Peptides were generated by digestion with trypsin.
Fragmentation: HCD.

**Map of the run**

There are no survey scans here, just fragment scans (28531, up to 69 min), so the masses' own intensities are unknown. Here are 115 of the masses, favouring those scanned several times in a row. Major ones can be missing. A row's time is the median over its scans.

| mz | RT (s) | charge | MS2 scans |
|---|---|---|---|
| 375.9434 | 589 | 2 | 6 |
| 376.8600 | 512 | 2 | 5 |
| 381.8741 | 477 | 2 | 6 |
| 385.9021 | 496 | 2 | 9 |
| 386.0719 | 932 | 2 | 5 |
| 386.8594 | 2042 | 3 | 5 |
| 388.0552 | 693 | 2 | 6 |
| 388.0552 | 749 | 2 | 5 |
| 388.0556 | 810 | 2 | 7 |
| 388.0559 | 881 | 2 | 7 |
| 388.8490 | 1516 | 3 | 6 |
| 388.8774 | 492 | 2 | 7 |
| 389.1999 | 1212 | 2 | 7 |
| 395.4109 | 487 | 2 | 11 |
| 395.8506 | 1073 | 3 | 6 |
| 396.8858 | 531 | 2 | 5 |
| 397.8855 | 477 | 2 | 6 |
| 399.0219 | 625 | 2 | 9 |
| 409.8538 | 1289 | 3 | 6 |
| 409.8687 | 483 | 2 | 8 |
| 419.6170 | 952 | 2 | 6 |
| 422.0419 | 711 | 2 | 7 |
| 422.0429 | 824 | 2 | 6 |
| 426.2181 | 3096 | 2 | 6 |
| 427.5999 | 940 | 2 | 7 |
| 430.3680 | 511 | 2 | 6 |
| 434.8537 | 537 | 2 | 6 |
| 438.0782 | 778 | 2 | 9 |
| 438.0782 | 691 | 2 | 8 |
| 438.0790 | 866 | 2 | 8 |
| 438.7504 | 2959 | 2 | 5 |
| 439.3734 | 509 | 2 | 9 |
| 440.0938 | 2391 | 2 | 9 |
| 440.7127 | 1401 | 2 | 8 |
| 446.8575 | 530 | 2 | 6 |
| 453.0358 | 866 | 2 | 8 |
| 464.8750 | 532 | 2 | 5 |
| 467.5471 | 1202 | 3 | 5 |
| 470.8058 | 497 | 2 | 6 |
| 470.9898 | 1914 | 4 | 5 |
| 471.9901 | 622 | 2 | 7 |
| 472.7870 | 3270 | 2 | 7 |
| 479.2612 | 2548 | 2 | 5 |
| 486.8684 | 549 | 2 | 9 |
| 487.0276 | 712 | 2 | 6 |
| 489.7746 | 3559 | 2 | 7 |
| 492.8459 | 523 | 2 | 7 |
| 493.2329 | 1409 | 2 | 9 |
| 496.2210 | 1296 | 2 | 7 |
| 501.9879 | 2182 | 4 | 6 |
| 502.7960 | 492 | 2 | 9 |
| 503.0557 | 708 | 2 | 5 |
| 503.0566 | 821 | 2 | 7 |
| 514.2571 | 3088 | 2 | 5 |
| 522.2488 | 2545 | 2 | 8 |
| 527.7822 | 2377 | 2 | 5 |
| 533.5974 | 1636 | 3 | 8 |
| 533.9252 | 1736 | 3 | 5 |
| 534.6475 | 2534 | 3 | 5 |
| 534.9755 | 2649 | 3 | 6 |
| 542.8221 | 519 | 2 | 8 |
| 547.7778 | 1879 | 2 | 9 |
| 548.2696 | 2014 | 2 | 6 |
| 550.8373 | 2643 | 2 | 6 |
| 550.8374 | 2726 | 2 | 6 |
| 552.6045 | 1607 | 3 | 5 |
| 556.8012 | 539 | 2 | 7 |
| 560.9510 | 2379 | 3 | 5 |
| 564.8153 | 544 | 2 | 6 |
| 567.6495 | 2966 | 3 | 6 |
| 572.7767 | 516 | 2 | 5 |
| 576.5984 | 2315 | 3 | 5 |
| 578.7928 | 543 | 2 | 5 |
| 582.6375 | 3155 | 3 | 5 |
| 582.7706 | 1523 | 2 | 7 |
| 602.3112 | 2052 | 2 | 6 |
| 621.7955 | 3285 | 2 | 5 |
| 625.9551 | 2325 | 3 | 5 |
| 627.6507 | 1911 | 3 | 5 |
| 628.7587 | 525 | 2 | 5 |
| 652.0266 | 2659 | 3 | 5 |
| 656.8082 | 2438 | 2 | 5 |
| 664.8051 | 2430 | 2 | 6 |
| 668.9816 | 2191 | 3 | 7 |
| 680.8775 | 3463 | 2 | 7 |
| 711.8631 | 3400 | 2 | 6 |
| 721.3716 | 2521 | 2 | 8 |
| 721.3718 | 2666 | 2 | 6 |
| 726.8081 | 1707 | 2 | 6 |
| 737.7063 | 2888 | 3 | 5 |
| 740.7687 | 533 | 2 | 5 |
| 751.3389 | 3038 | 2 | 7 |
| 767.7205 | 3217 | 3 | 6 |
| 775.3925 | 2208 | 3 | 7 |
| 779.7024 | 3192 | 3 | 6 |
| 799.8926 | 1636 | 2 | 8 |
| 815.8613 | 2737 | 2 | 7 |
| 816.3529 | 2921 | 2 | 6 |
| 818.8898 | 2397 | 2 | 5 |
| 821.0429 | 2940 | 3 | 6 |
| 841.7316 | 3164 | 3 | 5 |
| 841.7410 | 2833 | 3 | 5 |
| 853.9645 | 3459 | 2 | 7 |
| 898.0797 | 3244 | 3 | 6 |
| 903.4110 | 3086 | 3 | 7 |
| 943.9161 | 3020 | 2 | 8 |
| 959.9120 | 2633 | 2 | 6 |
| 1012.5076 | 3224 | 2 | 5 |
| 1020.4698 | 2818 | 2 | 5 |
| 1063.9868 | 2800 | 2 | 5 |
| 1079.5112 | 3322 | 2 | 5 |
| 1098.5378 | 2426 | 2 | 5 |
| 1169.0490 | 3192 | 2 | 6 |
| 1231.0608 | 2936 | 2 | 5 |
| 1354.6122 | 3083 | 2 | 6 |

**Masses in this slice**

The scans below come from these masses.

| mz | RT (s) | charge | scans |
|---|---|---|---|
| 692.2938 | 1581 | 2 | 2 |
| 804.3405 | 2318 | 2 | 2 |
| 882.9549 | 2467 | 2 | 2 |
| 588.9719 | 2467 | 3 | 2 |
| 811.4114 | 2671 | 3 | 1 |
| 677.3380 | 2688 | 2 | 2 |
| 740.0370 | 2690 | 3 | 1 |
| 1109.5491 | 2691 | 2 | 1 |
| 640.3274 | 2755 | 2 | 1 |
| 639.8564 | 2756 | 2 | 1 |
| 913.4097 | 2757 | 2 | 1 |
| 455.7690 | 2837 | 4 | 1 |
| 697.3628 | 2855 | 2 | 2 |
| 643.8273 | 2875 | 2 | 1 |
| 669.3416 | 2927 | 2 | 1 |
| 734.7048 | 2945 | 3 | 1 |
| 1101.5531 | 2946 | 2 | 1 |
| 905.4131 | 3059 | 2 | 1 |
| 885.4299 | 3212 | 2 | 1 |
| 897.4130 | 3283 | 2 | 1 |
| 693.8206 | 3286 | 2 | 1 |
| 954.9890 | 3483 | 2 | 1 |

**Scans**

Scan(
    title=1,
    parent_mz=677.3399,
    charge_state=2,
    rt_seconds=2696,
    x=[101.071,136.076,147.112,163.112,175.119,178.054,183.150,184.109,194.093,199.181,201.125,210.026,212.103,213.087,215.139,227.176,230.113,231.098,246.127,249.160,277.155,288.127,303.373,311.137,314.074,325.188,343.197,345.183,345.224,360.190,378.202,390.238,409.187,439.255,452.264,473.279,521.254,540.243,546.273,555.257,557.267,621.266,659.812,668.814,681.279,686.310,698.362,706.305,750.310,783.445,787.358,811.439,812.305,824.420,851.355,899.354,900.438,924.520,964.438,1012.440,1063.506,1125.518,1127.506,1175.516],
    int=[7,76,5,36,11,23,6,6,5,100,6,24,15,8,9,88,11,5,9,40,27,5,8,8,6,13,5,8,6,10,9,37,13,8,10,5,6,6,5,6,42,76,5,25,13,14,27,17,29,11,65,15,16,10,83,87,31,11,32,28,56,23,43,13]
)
Peptide: LIYLTEPDM[Oxidation]SR
ID confidence: 99%
Next best: none close
Marked peaks:
- y1, 175.119
- y3, 409.187
- y5, 621.266
- y5(2+), 311.137
- y6, 750.310
- y7, 851.355
- y8, 964.438
- y9, 1127.506
- b2, 227.176
- b3, 390.238
- y5-64, 557.267
- y6-64, 686.310
- y7-64, 787.358
- y8-64, 900.438
- y9-64, 1063.506
- y9-18(2+), 555.257
- a2, 199.181
- int(PD), 213.087
- int(LT), 215.139
- int(TE), 231.098
- int(IY-28), 249.160
- int(IY), 277.155
- int(YLT-18), 360.190
- int(YLT), 378.202
- imm. Y, 136.076

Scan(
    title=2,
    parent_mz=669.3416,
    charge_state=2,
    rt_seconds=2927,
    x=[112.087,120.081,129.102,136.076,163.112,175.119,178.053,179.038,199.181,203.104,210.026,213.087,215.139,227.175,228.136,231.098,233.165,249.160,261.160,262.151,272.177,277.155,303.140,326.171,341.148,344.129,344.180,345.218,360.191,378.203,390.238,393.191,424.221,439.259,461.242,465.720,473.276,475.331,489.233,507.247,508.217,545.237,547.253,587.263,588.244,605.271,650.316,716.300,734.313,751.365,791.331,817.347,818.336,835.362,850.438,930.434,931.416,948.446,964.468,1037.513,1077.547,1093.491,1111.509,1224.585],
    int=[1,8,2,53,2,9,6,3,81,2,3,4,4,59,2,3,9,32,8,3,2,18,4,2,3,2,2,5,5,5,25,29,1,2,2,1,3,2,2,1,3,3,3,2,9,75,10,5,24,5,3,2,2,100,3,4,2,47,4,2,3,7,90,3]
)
Relative to scan 1, this peptide measures about 16.00 Da lighter. The peaks in common include scan 1's b2, b3 and y1. Moved by the same mass, divided by the ion's charge: scan 1's y3 to 393.191, y5 to 605.271, y5(2+) to 303.140, y6 to 734.313, y7 to 835.362.
Peptide: LIYLTEPDMSR
ID confidence: 99%
Next best: none close
Marked peaks:
- y1, 175.119
- y2, 262.151
- y3, 393.191
- y4, 508.217
- y5, 605.271
- y5(2+), 303.140
- y6, 734.313
- y7, 835.362
- y8, 948.446
- y9, 1111.509
- y10, 1224.585
- b2, 227.175
- b3, 390.238
- y5-18, 587.263
- y5-17, 588.244
- y6-18, 716.300
- y7-18, 817.347
- y7-17, 818.336
- y8-18, 930.434
- y8-17, 931.416
- y8-18(2+), 465.720
- y9-18, 1093.491
- y9-18(2+), 547.253
- a2, 199.181
- int(TE-28), 203.104
- int(PD), 213.087
- int(LT), 215.139
- int(TE), 231.098
- int(IY-28), 249.160
- int(IY), 277.155
- int(LTE-18), 326.171
- int(PDM), 344.129
- int(LTE), 344.180
- int(YLT-18), 360.191
- int(YLT), 378.203
- int(YLTE), 507.247
- imm. R-17, 112.087
- imm. Y, 136.076

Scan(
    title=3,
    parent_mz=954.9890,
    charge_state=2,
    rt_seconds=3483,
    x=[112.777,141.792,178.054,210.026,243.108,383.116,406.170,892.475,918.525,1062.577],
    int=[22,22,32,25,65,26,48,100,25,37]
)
Peptide: NQYAEQLGIPFLETSAK
ID confidence: 90%
Next best: none close
Marked peaks:
- y8, 892.475
- y10, 1062.577
- b2, 243.108
- b3, 406.170

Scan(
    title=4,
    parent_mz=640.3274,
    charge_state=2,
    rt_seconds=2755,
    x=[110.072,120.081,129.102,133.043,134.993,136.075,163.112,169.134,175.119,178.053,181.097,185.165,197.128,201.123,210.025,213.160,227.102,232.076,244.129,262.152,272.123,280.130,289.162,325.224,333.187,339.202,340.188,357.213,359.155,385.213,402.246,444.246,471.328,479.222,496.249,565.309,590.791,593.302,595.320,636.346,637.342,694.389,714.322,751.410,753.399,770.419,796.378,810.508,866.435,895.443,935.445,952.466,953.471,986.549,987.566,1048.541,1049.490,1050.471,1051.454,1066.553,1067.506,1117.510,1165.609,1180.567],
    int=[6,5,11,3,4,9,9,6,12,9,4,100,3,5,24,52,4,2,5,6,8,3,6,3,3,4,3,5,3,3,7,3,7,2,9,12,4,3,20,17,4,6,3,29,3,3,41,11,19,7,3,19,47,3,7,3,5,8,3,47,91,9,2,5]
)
Peptide: VLN[Deamidated]GVC[Carbamidomethyl]AYLNR
ID confidence: 99%
Next best: none close
Marked peaks:
- y1, 175.119
- y2, 289.162
- y3, 402.246
- y4, 565.309
- y5, 636.346
- y6, 796.378
- y7, 895.443
- y8, 952.466
- y10, 1180.567
- y10(2+), 590.791
- b2, 213.160
- y8-17, 935.445
- y9-17, 1050.471
- a2, 185.165
- int(C[Carbamidomethyl]A), 232.076
- int(N[Deamidated]GV), 272.123
- imm. C(cam), 133.043
- imm. Y, 136.075

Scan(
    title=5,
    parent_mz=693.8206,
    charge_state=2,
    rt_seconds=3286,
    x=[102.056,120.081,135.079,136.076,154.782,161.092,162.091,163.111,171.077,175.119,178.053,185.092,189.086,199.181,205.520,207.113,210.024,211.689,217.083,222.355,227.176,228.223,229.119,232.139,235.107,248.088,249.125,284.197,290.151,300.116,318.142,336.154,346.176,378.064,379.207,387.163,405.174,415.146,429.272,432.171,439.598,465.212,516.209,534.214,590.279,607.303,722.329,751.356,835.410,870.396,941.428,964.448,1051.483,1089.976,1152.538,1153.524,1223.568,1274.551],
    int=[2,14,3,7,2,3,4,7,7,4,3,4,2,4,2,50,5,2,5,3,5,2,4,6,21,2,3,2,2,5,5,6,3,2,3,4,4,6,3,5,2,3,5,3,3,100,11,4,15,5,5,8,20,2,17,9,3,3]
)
Peptide: SFTSELDPMFGR
ID confidence: 99%
Next best: none close
Marked peaks:
- y1, 175.119
- y2, 232.139
- y3, 379.207
- y5, 607.303
- y6, 722.329
- y7, 835.410
- y8, 964.448
- y9, 1051.483
- y10, 1152.538
- b2, 235.107
- b3, 336.154
- y5-17, 590.279
- b3-18, 318.142
- b4-18, 405.174
- b5-18, 534.214
- a2, 207.113
- int(TS-28), 161.092
- int(TS-18), 171.077
- int(TS), 189.086
- int(SE), 217.083
- int(LD), 229.119
- int(FT), 249.125
- imm. E, 102.056
- imm. F, 120.081

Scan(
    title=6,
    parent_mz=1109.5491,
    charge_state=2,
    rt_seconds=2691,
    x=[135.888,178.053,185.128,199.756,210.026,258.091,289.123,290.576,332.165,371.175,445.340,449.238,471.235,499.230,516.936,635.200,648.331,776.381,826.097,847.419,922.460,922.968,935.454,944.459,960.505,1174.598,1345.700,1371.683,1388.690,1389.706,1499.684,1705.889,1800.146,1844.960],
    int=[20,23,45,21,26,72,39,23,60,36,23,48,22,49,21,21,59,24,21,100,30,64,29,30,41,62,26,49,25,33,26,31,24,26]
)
Peptide: AIM[Oxidation]PC[Carbamidomethyl]IQ[Deamidated]GRDVIAQAQSGTGK
ID confidence: 85%
Next best: none close
Marked peaks:
- y5, 449.238
- y7, 648.331
- y8, 776.381
- y9, 847.419
- y10, 960.505
- y12, 1174.598
- b2, 185.128
- b3, 332.165
- b12, 1371.683
- y18-17(2+), 935.454
- int(PC[Carbamidomethyl]), 258.091
- int(PC[Carbamidomethyl]I), 371.175

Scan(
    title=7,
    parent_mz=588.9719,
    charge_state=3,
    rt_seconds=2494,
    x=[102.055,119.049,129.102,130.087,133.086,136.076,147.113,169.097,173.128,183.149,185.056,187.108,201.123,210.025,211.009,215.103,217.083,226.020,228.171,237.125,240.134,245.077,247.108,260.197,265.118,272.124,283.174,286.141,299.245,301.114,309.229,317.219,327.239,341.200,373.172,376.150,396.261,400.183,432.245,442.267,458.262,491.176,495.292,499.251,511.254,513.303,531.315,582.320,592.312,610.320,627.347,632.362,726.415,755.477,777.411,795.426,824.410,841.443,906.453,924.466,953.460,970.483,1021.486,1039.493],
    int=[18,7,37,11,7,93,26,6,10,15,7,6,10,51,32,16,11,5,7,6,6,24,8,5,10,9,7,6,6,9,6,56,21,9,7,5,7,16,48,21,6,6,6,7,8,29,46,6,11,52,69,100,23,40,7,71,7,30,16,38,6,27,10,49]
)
Peptide: KVVDANVDEYTVDGLK
ID confidence: 99%
Next best: none close
Marked peaks:
- y1, 147.113
- y2, 260.197
- y3, 317.219
- y4, 432.245
- y5, 531.315
- y6, 632.362
- y7, 795.426
- y8, 924.466
- y9, 1039.493
- b2, 228.171
- b3, 327.239
- b4, 442.267
- b5, 513.303
- b6, 627.347
- b7, 726.415
- b8, 841.443
- b9, 970.483
- y1-18, 129.102
- y1-17, 130.087
- y7-18, 777.411
- y8-18, 906.453
- y9-18, 1021.486
- b3-18, 309.229
- b5-18, 495.292
- b6-17, 610.320
- b8-17, 824.410
- b9-17, 953.460
- a3, 299.245
- int(TV-28), 173.128
- int(VD-28), 187.108
- int(TV), 201.123
- int(VD), 215.103
- int(DE-28), 217.083
- int(YT-28), 237.125
- int(DE), 245.077
- int(YT-18), 247.108
- int(YT), 265.118
- int(VDG), 272.124
- int(VDA), 286.141
- int(DAN), 301.114
- int(TVDG), 373.172
- int(VDAN), 400.183
- imm. E, 102.055
- imm. Y, 136.076

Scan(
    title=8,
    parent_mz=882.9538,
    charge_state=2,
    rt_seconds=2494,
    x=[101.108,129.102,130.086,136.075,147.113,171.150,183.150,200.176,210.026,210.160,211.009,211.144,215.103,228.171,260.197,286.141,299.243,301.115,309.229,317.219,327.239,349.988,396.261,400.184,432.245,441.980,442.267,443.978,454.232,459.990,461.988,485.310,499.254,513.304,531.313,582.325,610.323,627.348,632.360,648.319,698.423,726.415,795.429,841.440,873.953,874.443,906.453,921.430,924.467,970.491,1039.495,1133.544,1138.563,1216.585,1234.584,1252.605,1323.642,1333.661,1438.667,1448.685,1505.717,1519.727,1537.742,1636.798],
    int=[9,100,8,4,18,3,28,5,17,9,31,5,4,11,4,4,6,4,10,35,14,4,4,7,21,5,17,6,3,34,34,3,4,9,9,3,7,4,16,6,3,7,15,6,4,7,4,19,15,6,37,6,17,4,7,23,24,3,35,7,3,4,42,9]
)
The same neutral mass as scan 7, at another charge and at about the same time. Shared peaks include scan 7's y2, y3, y4, y5, y6, y7, y8 and y9.
Peptide: KVVDANVDEYTVDGLK
ID confidence: 99%
Next best: none close
Marked peaks:
- y1, 147.113
- y2, 260.197
- y3, 317.219
- y4, 432.245
- y5, 531.313
- y6, 632.360
- y7, 795.429
- y8, 924.467
- y9, 1039.495
- y10, 1138.563
- y11, 1252.605
- y12, 1323.642
- y13, 1438.667
- y14, 1537.742
- y15, 1636.798
- b2, 228.171
- b3, 327.239
- b4, 442.267
- b5, 513.304
- b6, 627.348
- b7, 726.415
- b8, 841.440
- b9, 970.491
- b10, 1133.544
- b11, 1234.584
- b12, 1333.661
- b13, 1448.685
- b14, 1505.717
- y1-18, 129.102
- y1-17, 130.086
- y8-18, 906.453
- y14-18, 1519.727
- b2-18, 210.160
- b2-17, 211.144
- b3-18, 309.229
- b6-17, 610.323
- b11-18, 1216.585
- a1, 101.108
- a2, 200.176
- a3, 299.243
- a5, 485.310
- a7, 698.423
- p-18(2+), 873.953
- p-17(2+), 874.443
- int(VD), 215.103
- int(VDA), 286.141
- int(DAN), 301.115
- int(VDAN), 400.184
- imm. Y, 136.075

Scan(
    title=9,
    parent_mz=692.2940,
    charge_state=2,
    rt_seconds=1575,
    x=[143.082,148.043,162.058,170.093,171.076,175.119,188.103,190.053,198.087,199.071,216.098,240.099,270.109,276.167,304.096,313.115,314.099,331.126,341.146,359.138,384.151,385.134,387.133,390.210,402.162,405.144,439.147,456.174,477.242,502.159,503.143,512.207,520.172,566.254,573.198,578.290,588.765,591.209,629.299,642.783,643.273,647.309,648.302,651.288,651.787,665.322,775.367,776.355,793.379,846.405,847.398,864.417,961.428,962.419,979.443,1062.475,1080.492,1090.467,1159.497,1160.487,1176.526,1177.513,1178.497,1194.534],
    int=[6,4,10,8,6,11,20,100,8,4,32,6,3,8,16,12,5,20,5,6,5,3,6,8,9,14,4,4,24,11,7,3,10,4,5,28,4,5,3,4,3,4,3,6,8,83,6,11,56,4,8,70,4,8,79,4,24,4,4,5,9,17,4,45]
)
Peptide: [Acetyl]-M[Oxidation]NTDAQSTSNTR
ID confidence: 99%
Next best: none close
Marked peaks:
- y1, 175.119
- y2, 276.167
- y3, 390.210
- y4, 477.242
- y5, 578.290
- y6, 665.322
- y7, 793.379
- y8, 864.417
- y9, 979.443
- y10, 1080.492
- y11, 1194.534
- b1, 190.053
- b2, 304.096
- b3, 405.144
- b4, 520.172
- b5, 591.209
- y6-18, 647.309
- y7-18, 775.367
- y7-17, 776.355
- y8-18, 846.405
- y8-17, 847.398
- y9-18, 961.428
- y9-17, 962.419
- y10-18, 1062.475
- y11-18, 1176.526
- y11-17, 1177.513
- y11-18(2+), 588.765
- b2-64, 240.099
- b3-64, 341.146
- b3-18, 387.133
- b4-64, 456.174
- b4-18, 502.159
- b4-17, 503.143
- b5-18, 573.198
- a1, 162.058
- int(NT-28), 188.103
- int(NT-18), 198.087
- int(NT), 216.098
- int(NTD-18), 313.115
- int(NTD), 331.126
- int(NTDA), 402.162

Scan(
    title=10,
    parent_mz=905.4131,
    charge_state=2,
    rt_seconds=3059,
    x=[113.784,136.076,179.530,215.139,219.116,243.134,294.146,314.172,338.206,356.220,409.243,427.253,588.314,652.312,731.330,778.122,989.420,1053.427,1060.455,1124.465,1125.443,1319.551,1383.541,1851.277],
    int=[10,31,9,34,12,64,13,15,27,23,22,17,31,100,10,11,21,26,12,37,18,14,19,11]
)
Peptide: ELLAMQAGNDDPFNM[Oxidation]K
ID confidence: 90%
Next best: none close
Marked peaks:
- y2, 294.146
- y5, 652.312
- y9, 1053.427
- y10, 1124.465
- y12, 1383.541
- b2, 243.134
- b3, 356.220
- b4, 427.253
- y5-64, 588.314
- b3-18, 338.206
- b4-18, 409.243
- a2, 215.139

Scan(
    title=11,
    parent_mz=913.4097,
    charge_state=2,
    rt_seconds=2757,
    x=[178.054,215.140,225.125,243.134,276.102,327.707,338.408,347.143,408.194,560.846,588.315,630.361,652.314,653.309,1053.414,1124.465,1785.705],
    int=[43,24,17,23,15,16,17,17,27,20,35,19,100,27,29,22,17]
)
Relative to scan 10, this peptide measures about 15.99 Da heavier. Recurring here: scan 10's b2, y5 and y10.
Peptide: ELLAM[Oxidation]QAGNDDPFNM[Oxidation]K
ID confidence: 90%
Next best: none close
Marked peaks:
- y3, 408.194
- y5, 652.314
- y10, 1124.465
- b2, 243.134
- y5-64, 588.315
- b2-18, 225.125
- a2, 215.140
- int(M[Oxidation]Q), 276.102

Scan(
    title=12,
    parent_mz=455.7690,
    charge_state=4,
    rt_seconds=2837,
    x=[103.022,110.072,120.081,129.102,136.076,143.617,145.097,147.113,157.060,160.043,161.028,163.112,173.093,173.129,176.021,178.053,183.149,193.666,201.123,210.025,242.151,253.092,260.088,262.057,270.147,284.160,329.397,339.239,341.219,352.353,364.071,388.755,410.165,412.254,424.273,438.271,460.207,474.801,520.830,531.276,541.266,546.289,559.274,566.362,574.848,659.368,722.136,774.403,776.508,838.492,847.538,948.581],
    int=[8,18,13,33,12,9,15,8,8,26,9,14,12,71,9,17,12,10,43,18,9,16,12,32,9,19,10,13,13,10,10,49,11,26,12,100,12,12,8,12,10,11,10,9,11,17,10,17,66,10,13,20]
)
Peptide: LSSDGVLSITAPLKPPPK
ID confidence: 99%
Next best: none close
Marked peaks:
- y1, 147.113
- y3, 341.219
- y4, 438.271
- y5, 566.362
- y7, 776.508
- y7(2+), 388.755
- y8, 847.538
- y8(2+), 424.273
- y9, 948.581
- y9(2+), 474.801
- y11(2+), 574.848
- b2, 201.123
- b5, 460.207
- b6, 559.274
- y1-18, 129.102
- b3-18, 270.147
- b6-18, 541.266
- a2, 173.129
- a6, 531.276
- int(TA-28), 145.097
- int(TA), 173.093
- int(SDG), 260.088
- int(PLK), 339.239

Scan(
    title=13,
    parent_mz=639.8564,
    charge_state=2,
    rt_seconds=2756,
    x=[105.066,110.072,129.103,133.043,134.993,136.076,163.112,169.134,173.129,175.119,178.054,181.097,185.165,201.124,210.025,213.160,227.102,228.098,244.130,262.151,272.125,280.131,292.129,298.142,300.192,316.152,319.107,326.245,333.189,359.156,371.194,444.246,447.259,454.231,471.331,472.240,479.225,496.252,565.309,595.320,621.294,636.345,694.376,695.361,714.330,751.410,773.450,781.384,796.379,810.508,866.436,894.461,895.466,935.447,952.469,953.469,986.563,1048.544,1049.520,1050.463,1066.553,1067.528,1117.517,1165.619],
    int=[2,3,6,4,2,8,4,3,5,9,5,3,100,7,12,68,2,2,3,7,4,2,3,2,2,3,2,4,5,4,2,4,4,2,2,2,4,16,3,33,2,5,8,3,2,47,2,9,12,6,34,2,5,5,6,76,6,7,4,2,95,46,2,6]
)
Peptide: LVLSDGVVYASR
ID confidence: 99%
Next best: none close
Marked peaks:
- y1, 175.119
- y2, 262.151
- y3, 333.189
- y4, 496.252
- y5, 595.320
- y7, 751.410
- y8, 866.436
- y9, 953.469
- y10, 1066.553
- y11, 1165.619
- b2, 213.160
- b3, 326.245
- y4-17, 479.225
- y10-18, 1048.544
- y10-17, 1049.520
- a2, 185.165
- int(LS-28), 173.129
- int(LS), 201.124
- int(DGV), 272.125
- int(LSD-18), 298.142
- int(VLS), 300.192
- int(LSD), 316.152
- int(SDGV), 359.156
- int(DGVV), 371.194
- imm. Y, 136.076

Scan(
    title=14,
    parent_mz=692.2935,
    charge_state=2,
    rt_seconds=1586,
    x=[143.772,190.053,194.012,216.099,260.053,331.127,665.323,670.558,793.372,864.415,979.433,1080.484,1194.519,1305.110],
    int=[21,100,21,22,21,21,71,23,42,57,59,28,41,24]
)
The same precursor as scan 9 and at about the same time. Shared peaks include that scan's b1, y6, y7, y8, y9, y10 and y11.
Peptide: [Acetyl]-M[Oxidation]NTDAQSTSNTR
ID confidence: 99%
Next best: none close
Marked peaks:
- y6, 665.323
- y7, 793.372
- y8, 864.415
- y9, 979.433
- y10, 1080.484
- y11, 1194.519
- b1, 190.053

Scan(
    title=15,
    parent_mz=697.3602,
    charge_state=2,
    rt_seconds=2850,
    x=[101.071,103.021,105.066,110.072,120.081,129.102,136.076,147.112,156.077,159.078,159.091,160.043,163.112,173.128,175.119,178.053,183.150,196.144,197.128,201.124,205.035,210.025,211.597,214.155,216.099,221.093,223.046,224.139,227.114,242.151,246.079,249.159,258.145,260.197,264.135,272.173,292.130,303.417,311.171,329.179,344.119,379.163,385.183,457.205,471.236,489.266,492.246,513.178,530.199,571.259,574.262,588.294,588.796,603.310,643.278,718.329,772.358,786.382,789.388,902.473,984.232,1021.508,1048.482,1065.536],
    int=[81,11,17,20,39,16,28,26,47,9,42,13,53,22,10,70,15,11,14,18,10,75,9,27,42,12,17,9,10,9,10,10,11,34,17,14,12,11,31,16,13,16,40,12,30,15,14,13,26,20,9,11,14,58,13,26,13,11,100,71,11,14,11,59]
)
Peptide: LSQYLWNNDIK
ID confidence: 99%
Next best: none close
Marked peaks:
- y1, 147.112
- y2, 260.197
- y4, 489.266
- y5, 603.310
- y6, 789.388
- y7, 902.473
- y8, 1065.536
- b2, 201.124
- b3, 329.179
- b4, 492.246
- y1-18, 129.102
- y6-17, 772.358
- y9-17(2+), 588.796
- b3-18, 311.171
- b5-17, 588.294
- a2, 173.128
- int(NND), 344.119
- int(SQY), 379.163
- int(NNDI), 457.205
- int(WNND), 530.199
- imm. Q, 101.071
- imm. Y, 136.076
- imm. W, 159.091

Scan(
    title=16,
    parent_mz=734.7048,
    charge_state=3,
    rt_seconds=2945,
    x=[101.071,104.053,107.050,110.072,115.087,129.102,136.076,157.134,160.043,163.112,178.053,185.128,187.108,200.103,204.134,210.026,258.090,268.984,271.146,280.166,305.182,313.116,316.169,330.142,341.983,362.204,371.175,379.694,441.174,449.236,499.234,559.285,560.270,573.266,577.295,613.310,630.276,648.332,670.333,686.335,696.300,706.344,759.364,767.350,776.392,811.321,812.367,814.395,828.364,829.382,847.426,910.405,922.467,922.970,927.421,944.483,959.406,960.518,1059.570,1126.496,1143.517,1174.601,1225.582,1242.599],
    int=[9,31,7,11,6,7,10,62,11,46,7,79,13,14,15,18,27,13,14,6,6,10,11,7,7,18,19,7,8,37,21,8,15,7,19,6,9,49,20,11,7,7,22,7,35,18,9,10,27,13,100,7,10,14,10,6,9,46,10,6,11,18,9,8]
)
Against scan 6, this peptide measures about 15.99 Da lighter. The peaks in common include that scan's b2, y5, y7, y8, y9, y10 and y12. Shifted by that mass: that scan's b3 to 316.169.
Peptide: AIMPC[Carbamidomethyl]IQGR[Deamidated]DVIAQAQSGTGK
ID confidence: 90%
Next best: none close
Marked peaks:
- y2, 204.134
- y3, 305.182
- y4, 362.204
- y5, 449.236
- y6, 577.295
- y7, 648.332
- y8, 776.392
- y9, 847.426
- y10, 960.518
- y11, 1059.570
- y12, 1174.601
- b2, 185.128
- b3, 316.169
- b6, 686.335
- b7, 814.395
- b11, 1242.599
- y1-18, 129.102
- y2-17, 187.108
- y6-18, 559.285
- y6-17, 560.270
- y8-17, 759.364
- y8-18(2+), 379.694
- b10-17, 1126.496
- a2, 157.134
- int(AQ), 200.103
- int(PC[Carbamidomethyl]), 258.090
- int(GR[Deamidated]D), 330.142
- int(PC[Carbamidomethyl]I), 371.175
- int(PC[Carbamidomethyl]IQ), 499.234
- imm. Q, 101.071
- imm. M, 104.053

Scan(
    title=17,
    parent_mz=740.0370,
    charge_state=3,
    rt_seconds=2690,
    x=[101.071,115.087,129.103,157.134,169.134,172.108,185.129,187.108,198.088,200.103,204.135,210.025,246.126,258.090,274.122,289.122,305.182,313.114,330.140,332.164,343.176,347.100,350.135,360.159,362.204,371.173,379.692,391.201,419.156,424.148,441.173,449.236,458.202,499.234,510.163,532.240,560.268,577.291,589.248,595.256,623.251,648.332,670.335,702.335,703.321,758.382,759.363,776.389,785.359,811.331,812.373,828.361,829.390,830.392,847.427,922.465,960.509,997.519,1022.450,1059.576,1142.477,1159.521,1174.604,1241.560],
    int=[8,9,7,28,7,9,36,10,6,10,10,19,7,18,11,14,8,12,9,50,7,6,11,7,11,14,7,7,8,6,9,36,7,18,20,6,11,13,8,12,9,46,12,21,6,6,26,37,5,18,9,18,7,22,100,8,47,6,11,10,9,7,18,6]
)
Same neutral mass as scan 6, at another charge and at about the same time. The peaks in common include that scan's b2, b3, y5, y7, y8, y9, y10 and y12.
Peptide: AIM[Oxidation]PC[Carbamidomethyl]IQ[Deamidated]GRDVIAQAQSGTGK
ID confidence: 90%
Next best: none close
Marked peaks:
- y2, 204.135
- y3, 305.182
- y4, 362.204
- y5, 449.236
- y6, 577.291
- y7, 648.332
- y8, 776.389
- y9, 847.427
- y10, 960.509
- y11, 1059.576
- y12, 1174.604
- b2, 185.129
- b3, 332.164
- b5, 589.248
- b6, 702.335
- b10, 1159.521
- y1-18, 129.103
- y2-17, 187.108
- y6-17, 560.268
- y8-18, 758.382
- y8-17, 759.363
- y8-18(2+), 379.692
- y9-17, 830.392
- b11-17, 1241.560
- a2, 157.134
- int(AQ-28), 172.108
- int(AQ), 200.103
- int(C[Carbamidomethyl]I-28), 246.126
- int(PC[Carbamidomethyl]), 258.090
- int(C[Carbamidomethyl]I), 274.122
- int(PC[Carbamidomethyl]I), 371.173
- int(Q[Deamidated]GRD), 458.202
- imm. Q, 101.071

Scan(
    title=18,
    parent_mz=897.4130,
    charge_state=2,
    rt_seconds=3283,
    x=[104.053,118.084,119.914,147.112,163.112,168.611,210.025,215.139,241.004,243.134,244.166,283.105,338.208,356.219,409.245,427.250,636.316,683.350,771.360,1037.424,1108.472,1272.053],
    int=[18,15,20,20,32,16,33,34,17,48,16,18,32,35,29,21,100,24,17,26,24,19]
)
Compared with scan 10, this peptide measures about 16.00 Da lighter. The peaks in common include that scan's b2, b3 and b4. Shifted by that mass: scan 10's y5 to 636.316, y9 to 1037.424, y10 to 1108.472.
Peptide: ELLAMQAGNDDPFNMK
ID confidence: 90%
Next best: none close
Marked peaks:
- y1, 147.112
- y5, 636.316
- y9, 1037.424
- y10, 1108.472
- b2, 243.134
- b3, 356.219
- b4, 427.250
- b3-18, 338.208
- b4-18, 409.245
- a2, 215.139
- imm. M, 104.053

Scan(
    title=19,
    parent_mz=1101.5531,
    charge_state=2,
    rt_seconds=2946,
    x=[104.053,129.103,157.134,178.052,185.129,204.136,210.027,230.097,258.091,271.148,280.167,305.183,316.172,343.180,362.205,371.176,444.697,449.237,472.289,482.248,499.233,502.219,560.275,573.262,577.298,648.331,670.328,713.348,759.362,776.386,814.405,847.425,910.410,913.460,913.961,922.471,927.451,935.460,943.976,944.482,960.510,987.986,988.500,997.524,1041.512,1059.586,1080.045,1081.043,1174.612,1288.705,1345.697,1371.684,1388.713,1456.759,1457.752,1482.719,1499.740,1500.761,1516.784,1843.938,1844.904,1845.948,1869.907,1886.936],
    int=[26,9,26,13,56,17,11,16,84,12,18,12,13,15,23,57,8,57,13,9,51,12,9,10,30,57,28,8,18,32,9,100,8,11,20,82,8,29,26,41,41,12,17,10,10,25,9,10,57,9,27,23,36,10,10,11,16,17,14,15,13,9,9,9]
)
Same neutral mass as scan 16, at another charge and at about the same time. Recurring here: scan 16's y5, y6, y7, y8, y9, y10, y11 and y12.
Peptide: AIMPC[Carbamidomethyl]IQGR[Deamidated]DVIAQAQSGTGK
ID confidence: 90%
Next best: none close
Marked peaks:
- y2, 204.136
- y3, 305.183
- y4, 362.205
- y5, 449.237
- y6, 577.298
- y7, 648.331
- y8, 776.386
- y9, 847.425
- y10, 960.510
- y11, 1059.586
- y12, 1174.612
- y14, 1388.713
- y15, 1516.784
- y18, 1886.936
- y18(2+), 943.976
- b2, 185.129
- b3, 316.172
- b5, 573.262
- b7, 814.405
- y1-18, 129.103
- y6-17, 560.275
- y8-17, 759.362
- y14-17, 1371.684
- y15-17, 1499.740
- y18-17, 1869.907
- y18-17(2+), 935.460
- a2, 157.134
- int(PC[Carbamidomethyl]-28), 230.097
- int(PC[Carbamidomethyl]), 258.091
- int(PC[Carbamidomethyl]I), 371.176
- int(PC[Carbamidomethyl]IQ), 499.233
- int(IMPC[Carbamidomethyl]), 502.219
- imm. M, 104.053
- y18(2+) iso1, 944.482

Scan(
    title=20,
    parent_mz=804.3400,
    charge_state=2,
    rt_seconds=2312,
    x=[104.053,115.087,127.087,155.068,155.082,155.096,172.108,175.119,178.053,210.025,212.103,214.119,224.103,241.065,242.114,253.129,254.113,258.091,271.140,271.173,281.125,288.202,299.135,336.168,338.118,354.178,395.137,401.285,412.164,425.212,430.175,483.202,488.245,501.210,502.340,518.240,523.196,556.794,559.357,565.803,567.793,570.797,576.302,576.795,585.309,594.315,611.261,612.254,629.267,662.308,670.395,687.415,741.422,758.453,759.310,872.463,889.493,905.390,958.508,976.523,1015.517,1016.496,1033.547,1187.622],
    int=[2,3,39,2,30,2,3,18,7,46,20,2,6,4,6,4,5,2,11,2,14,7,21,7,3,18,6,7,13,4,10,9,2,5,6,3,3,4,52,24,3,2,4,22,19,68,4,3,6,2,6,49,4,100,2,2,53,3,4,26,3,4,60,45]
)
Peptide: no peptide assigned

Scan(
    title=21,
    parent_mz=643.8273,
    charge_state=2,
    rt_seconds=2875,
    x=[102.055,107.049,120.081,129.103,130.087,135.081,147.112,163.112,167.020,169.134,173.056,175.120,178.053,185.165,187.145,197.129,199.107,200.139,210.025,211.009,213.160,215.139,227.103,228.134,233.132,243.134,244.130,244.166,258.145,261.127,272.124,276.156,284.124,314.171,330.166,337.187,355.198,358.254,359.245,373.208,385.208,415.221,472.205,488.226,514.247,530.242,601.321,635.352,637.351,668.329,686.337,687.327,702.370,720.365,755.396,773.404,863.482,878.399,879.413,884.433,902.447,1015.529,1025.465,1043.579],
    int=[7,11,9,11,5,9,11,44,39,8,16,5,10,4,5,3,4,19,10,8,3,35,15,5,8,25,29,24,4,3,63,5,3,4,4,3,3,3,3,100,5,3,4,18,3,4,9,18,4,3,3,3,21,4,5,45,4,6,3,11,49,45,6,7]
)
Peptide: DGVIEATLDPEK
ID confidence: 99%
Next best: none close
Marked peaks:
- y1, 147.112
- y2, 276.156
- y3, 373.208
- y5, 601.321
- y6, 702.370
- y7, 773.404
- y8, 902.447
- y9, 1015.529
- b2, 173.056
- b3, 272.124
- b4, 385.208
- b5, 514.247
- b7, 686.337
- y1-18, 129.103
- y1-17, 130.087
- y2-18, 258.145
- y3-18, 355.198
- y7-18, 755.396
- y8-18, 884.433
- b7-18, 668.329
- a3, 244.130
- int(VI-28), 185.165
- int(TL-28), 187.145
- int(TL-18), 197.129
- int(PE-28), 199.107
- int(VI), 213.160
- int(TL), 215.139
- int(PE), 227.103
- int(IE), 243.134
- int(IEA), 314.171
- int(TLD), 330.166
- int(IEAT), 415.221
- imm. E, 102.055

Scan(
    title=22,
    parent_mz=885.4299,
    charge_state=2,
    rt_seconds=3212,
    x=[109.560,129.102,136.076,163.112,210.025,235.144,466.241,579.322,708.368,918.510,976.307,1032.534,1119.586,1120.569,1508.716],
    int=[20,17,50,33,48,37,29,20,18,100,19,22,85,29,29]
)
Peptide: YVDC[Carbamidomethyl]LSNPLEIYQR
ID confidence: 90%
Next best: none close
Marked peaks:
- y3, 466.241
- y4, 579.322
- y5, 708.368
- y7, 918.510
- y8, 1032.534
- y9, 1119.586
- a2, 235.144
- imm. Y, 136.076

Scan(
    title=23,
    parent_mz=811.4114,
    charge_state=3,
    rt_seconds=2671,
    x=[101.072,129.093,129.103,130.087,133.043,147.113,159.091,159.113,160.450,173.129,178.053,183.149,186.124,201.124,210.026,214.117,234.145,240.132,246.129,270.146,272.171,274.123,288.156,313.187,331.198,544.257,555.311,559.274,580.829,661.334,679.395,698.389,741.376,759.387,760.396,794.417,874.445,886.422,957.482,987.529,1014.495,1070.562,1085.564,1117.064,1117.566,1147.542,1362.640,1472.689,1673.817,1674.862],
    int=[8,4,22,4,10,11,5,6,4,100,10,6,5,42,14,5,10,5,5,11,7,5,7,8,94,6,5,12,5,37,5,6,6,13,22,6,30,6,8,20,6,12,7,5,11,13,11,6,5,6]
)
Peptide: TVSVEKDPTLGGTC[Carbamidomethyl]LNVGC[Carbamidomethyl]IPSK
ID confidence: 99%
Next best: none close
Marked peaks:
- y1, 147.113
- y2, 234.145
- y3, 331.198
- y6, 661.334
- y7, 760.396
- y8, 874.445
- y9, 987.529
- y13, 1362.640
- y16, 1673.817
- b2, 201.124
- b3, 288.156
- b7, 759.387
- b9, 957.482
- b10, 1070.562
- y1-18, 129.103
- y1-17, 130.087
- y3-18, 313.187
- y17-17(2+), 886.422
- y19-18(2+), 1014.495
- b3-18, 270.146
- b7-18, 741.376
- a2, 173.129
- int(NV-28), 186.124
- int(NV), 214.117
- int(C[Carbamidomethyl]L-28), 246.129
- int(C[Carbamidomethyl]L), 274.123
- imm. C(cam), 133.043

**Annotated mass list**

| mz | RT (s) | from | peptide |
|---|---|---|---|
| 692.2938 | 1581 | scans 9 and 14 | [Acetyl]-M[Oxidation]NTDAQSTSNTR |
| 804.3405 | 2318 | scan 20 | unassigned |
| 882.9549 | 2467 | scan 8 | KVVDANVDEYTVDGLK |
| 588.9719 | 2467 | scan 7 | KVVDANVDEYTVDGLK |
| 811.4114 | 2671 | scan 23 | TVSVEKDPTLGGTC[Carbamidomethyl]LNVGC[Carbamidomethyl]IPSK |
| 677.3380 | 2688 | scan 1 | LIYLTEPDM[Oxidation]SR |
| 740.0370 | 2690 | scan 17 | AIM[Oxidation]PC[Carbamidomethyl]IQ[Deamidated]GRDVIAQAQSGTGK |
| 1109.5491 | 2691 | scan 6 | AIM[Oxidation]PC[Carbamidomethyl]IQ[Deamidated]GRDVIAQAQSGTGK |
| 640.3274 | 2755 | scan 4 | VLN[Deamidated]GVC[Carbamidomethyl]AYLNR |
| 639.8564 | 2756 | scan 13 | LVLSDGVVYASR |
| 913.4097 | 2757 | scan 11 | ELLAM[Oxidation]QAGNDDPFNM[Oxidation]K |
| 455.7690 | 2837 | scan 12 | LSSDGVLSITAPLKPPPK |
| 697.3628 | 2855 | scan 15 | LSQYLWNNDIK |
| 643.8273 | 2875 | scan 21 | DGVIEATLDPEK |
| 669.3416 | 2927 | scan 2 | LIYLTEPDMSR |
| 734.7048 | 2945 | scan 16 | AIMPC[Carbamidomethyl]IQGR[Deamidated]DVIAQAQSGTGK |
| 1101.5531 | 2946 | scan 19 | AIMPC[Carbamidomethyl]IQGR[Deamidated]DVIAQAQSGTGK |
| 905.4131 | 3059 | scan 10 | ELLAMQAGNDDPFNM[Oxidation]K |
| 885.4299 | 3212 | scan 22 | YVDC[Carbamidomethyl]LSNPLEIYQR |
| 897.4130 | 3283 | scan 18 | ELLAMQAGNDDPFNMK |
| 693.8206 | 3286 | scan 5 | SFTSELDPMFGR |
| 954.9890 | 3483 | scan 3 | NQYAEQLGIPFLETSAK |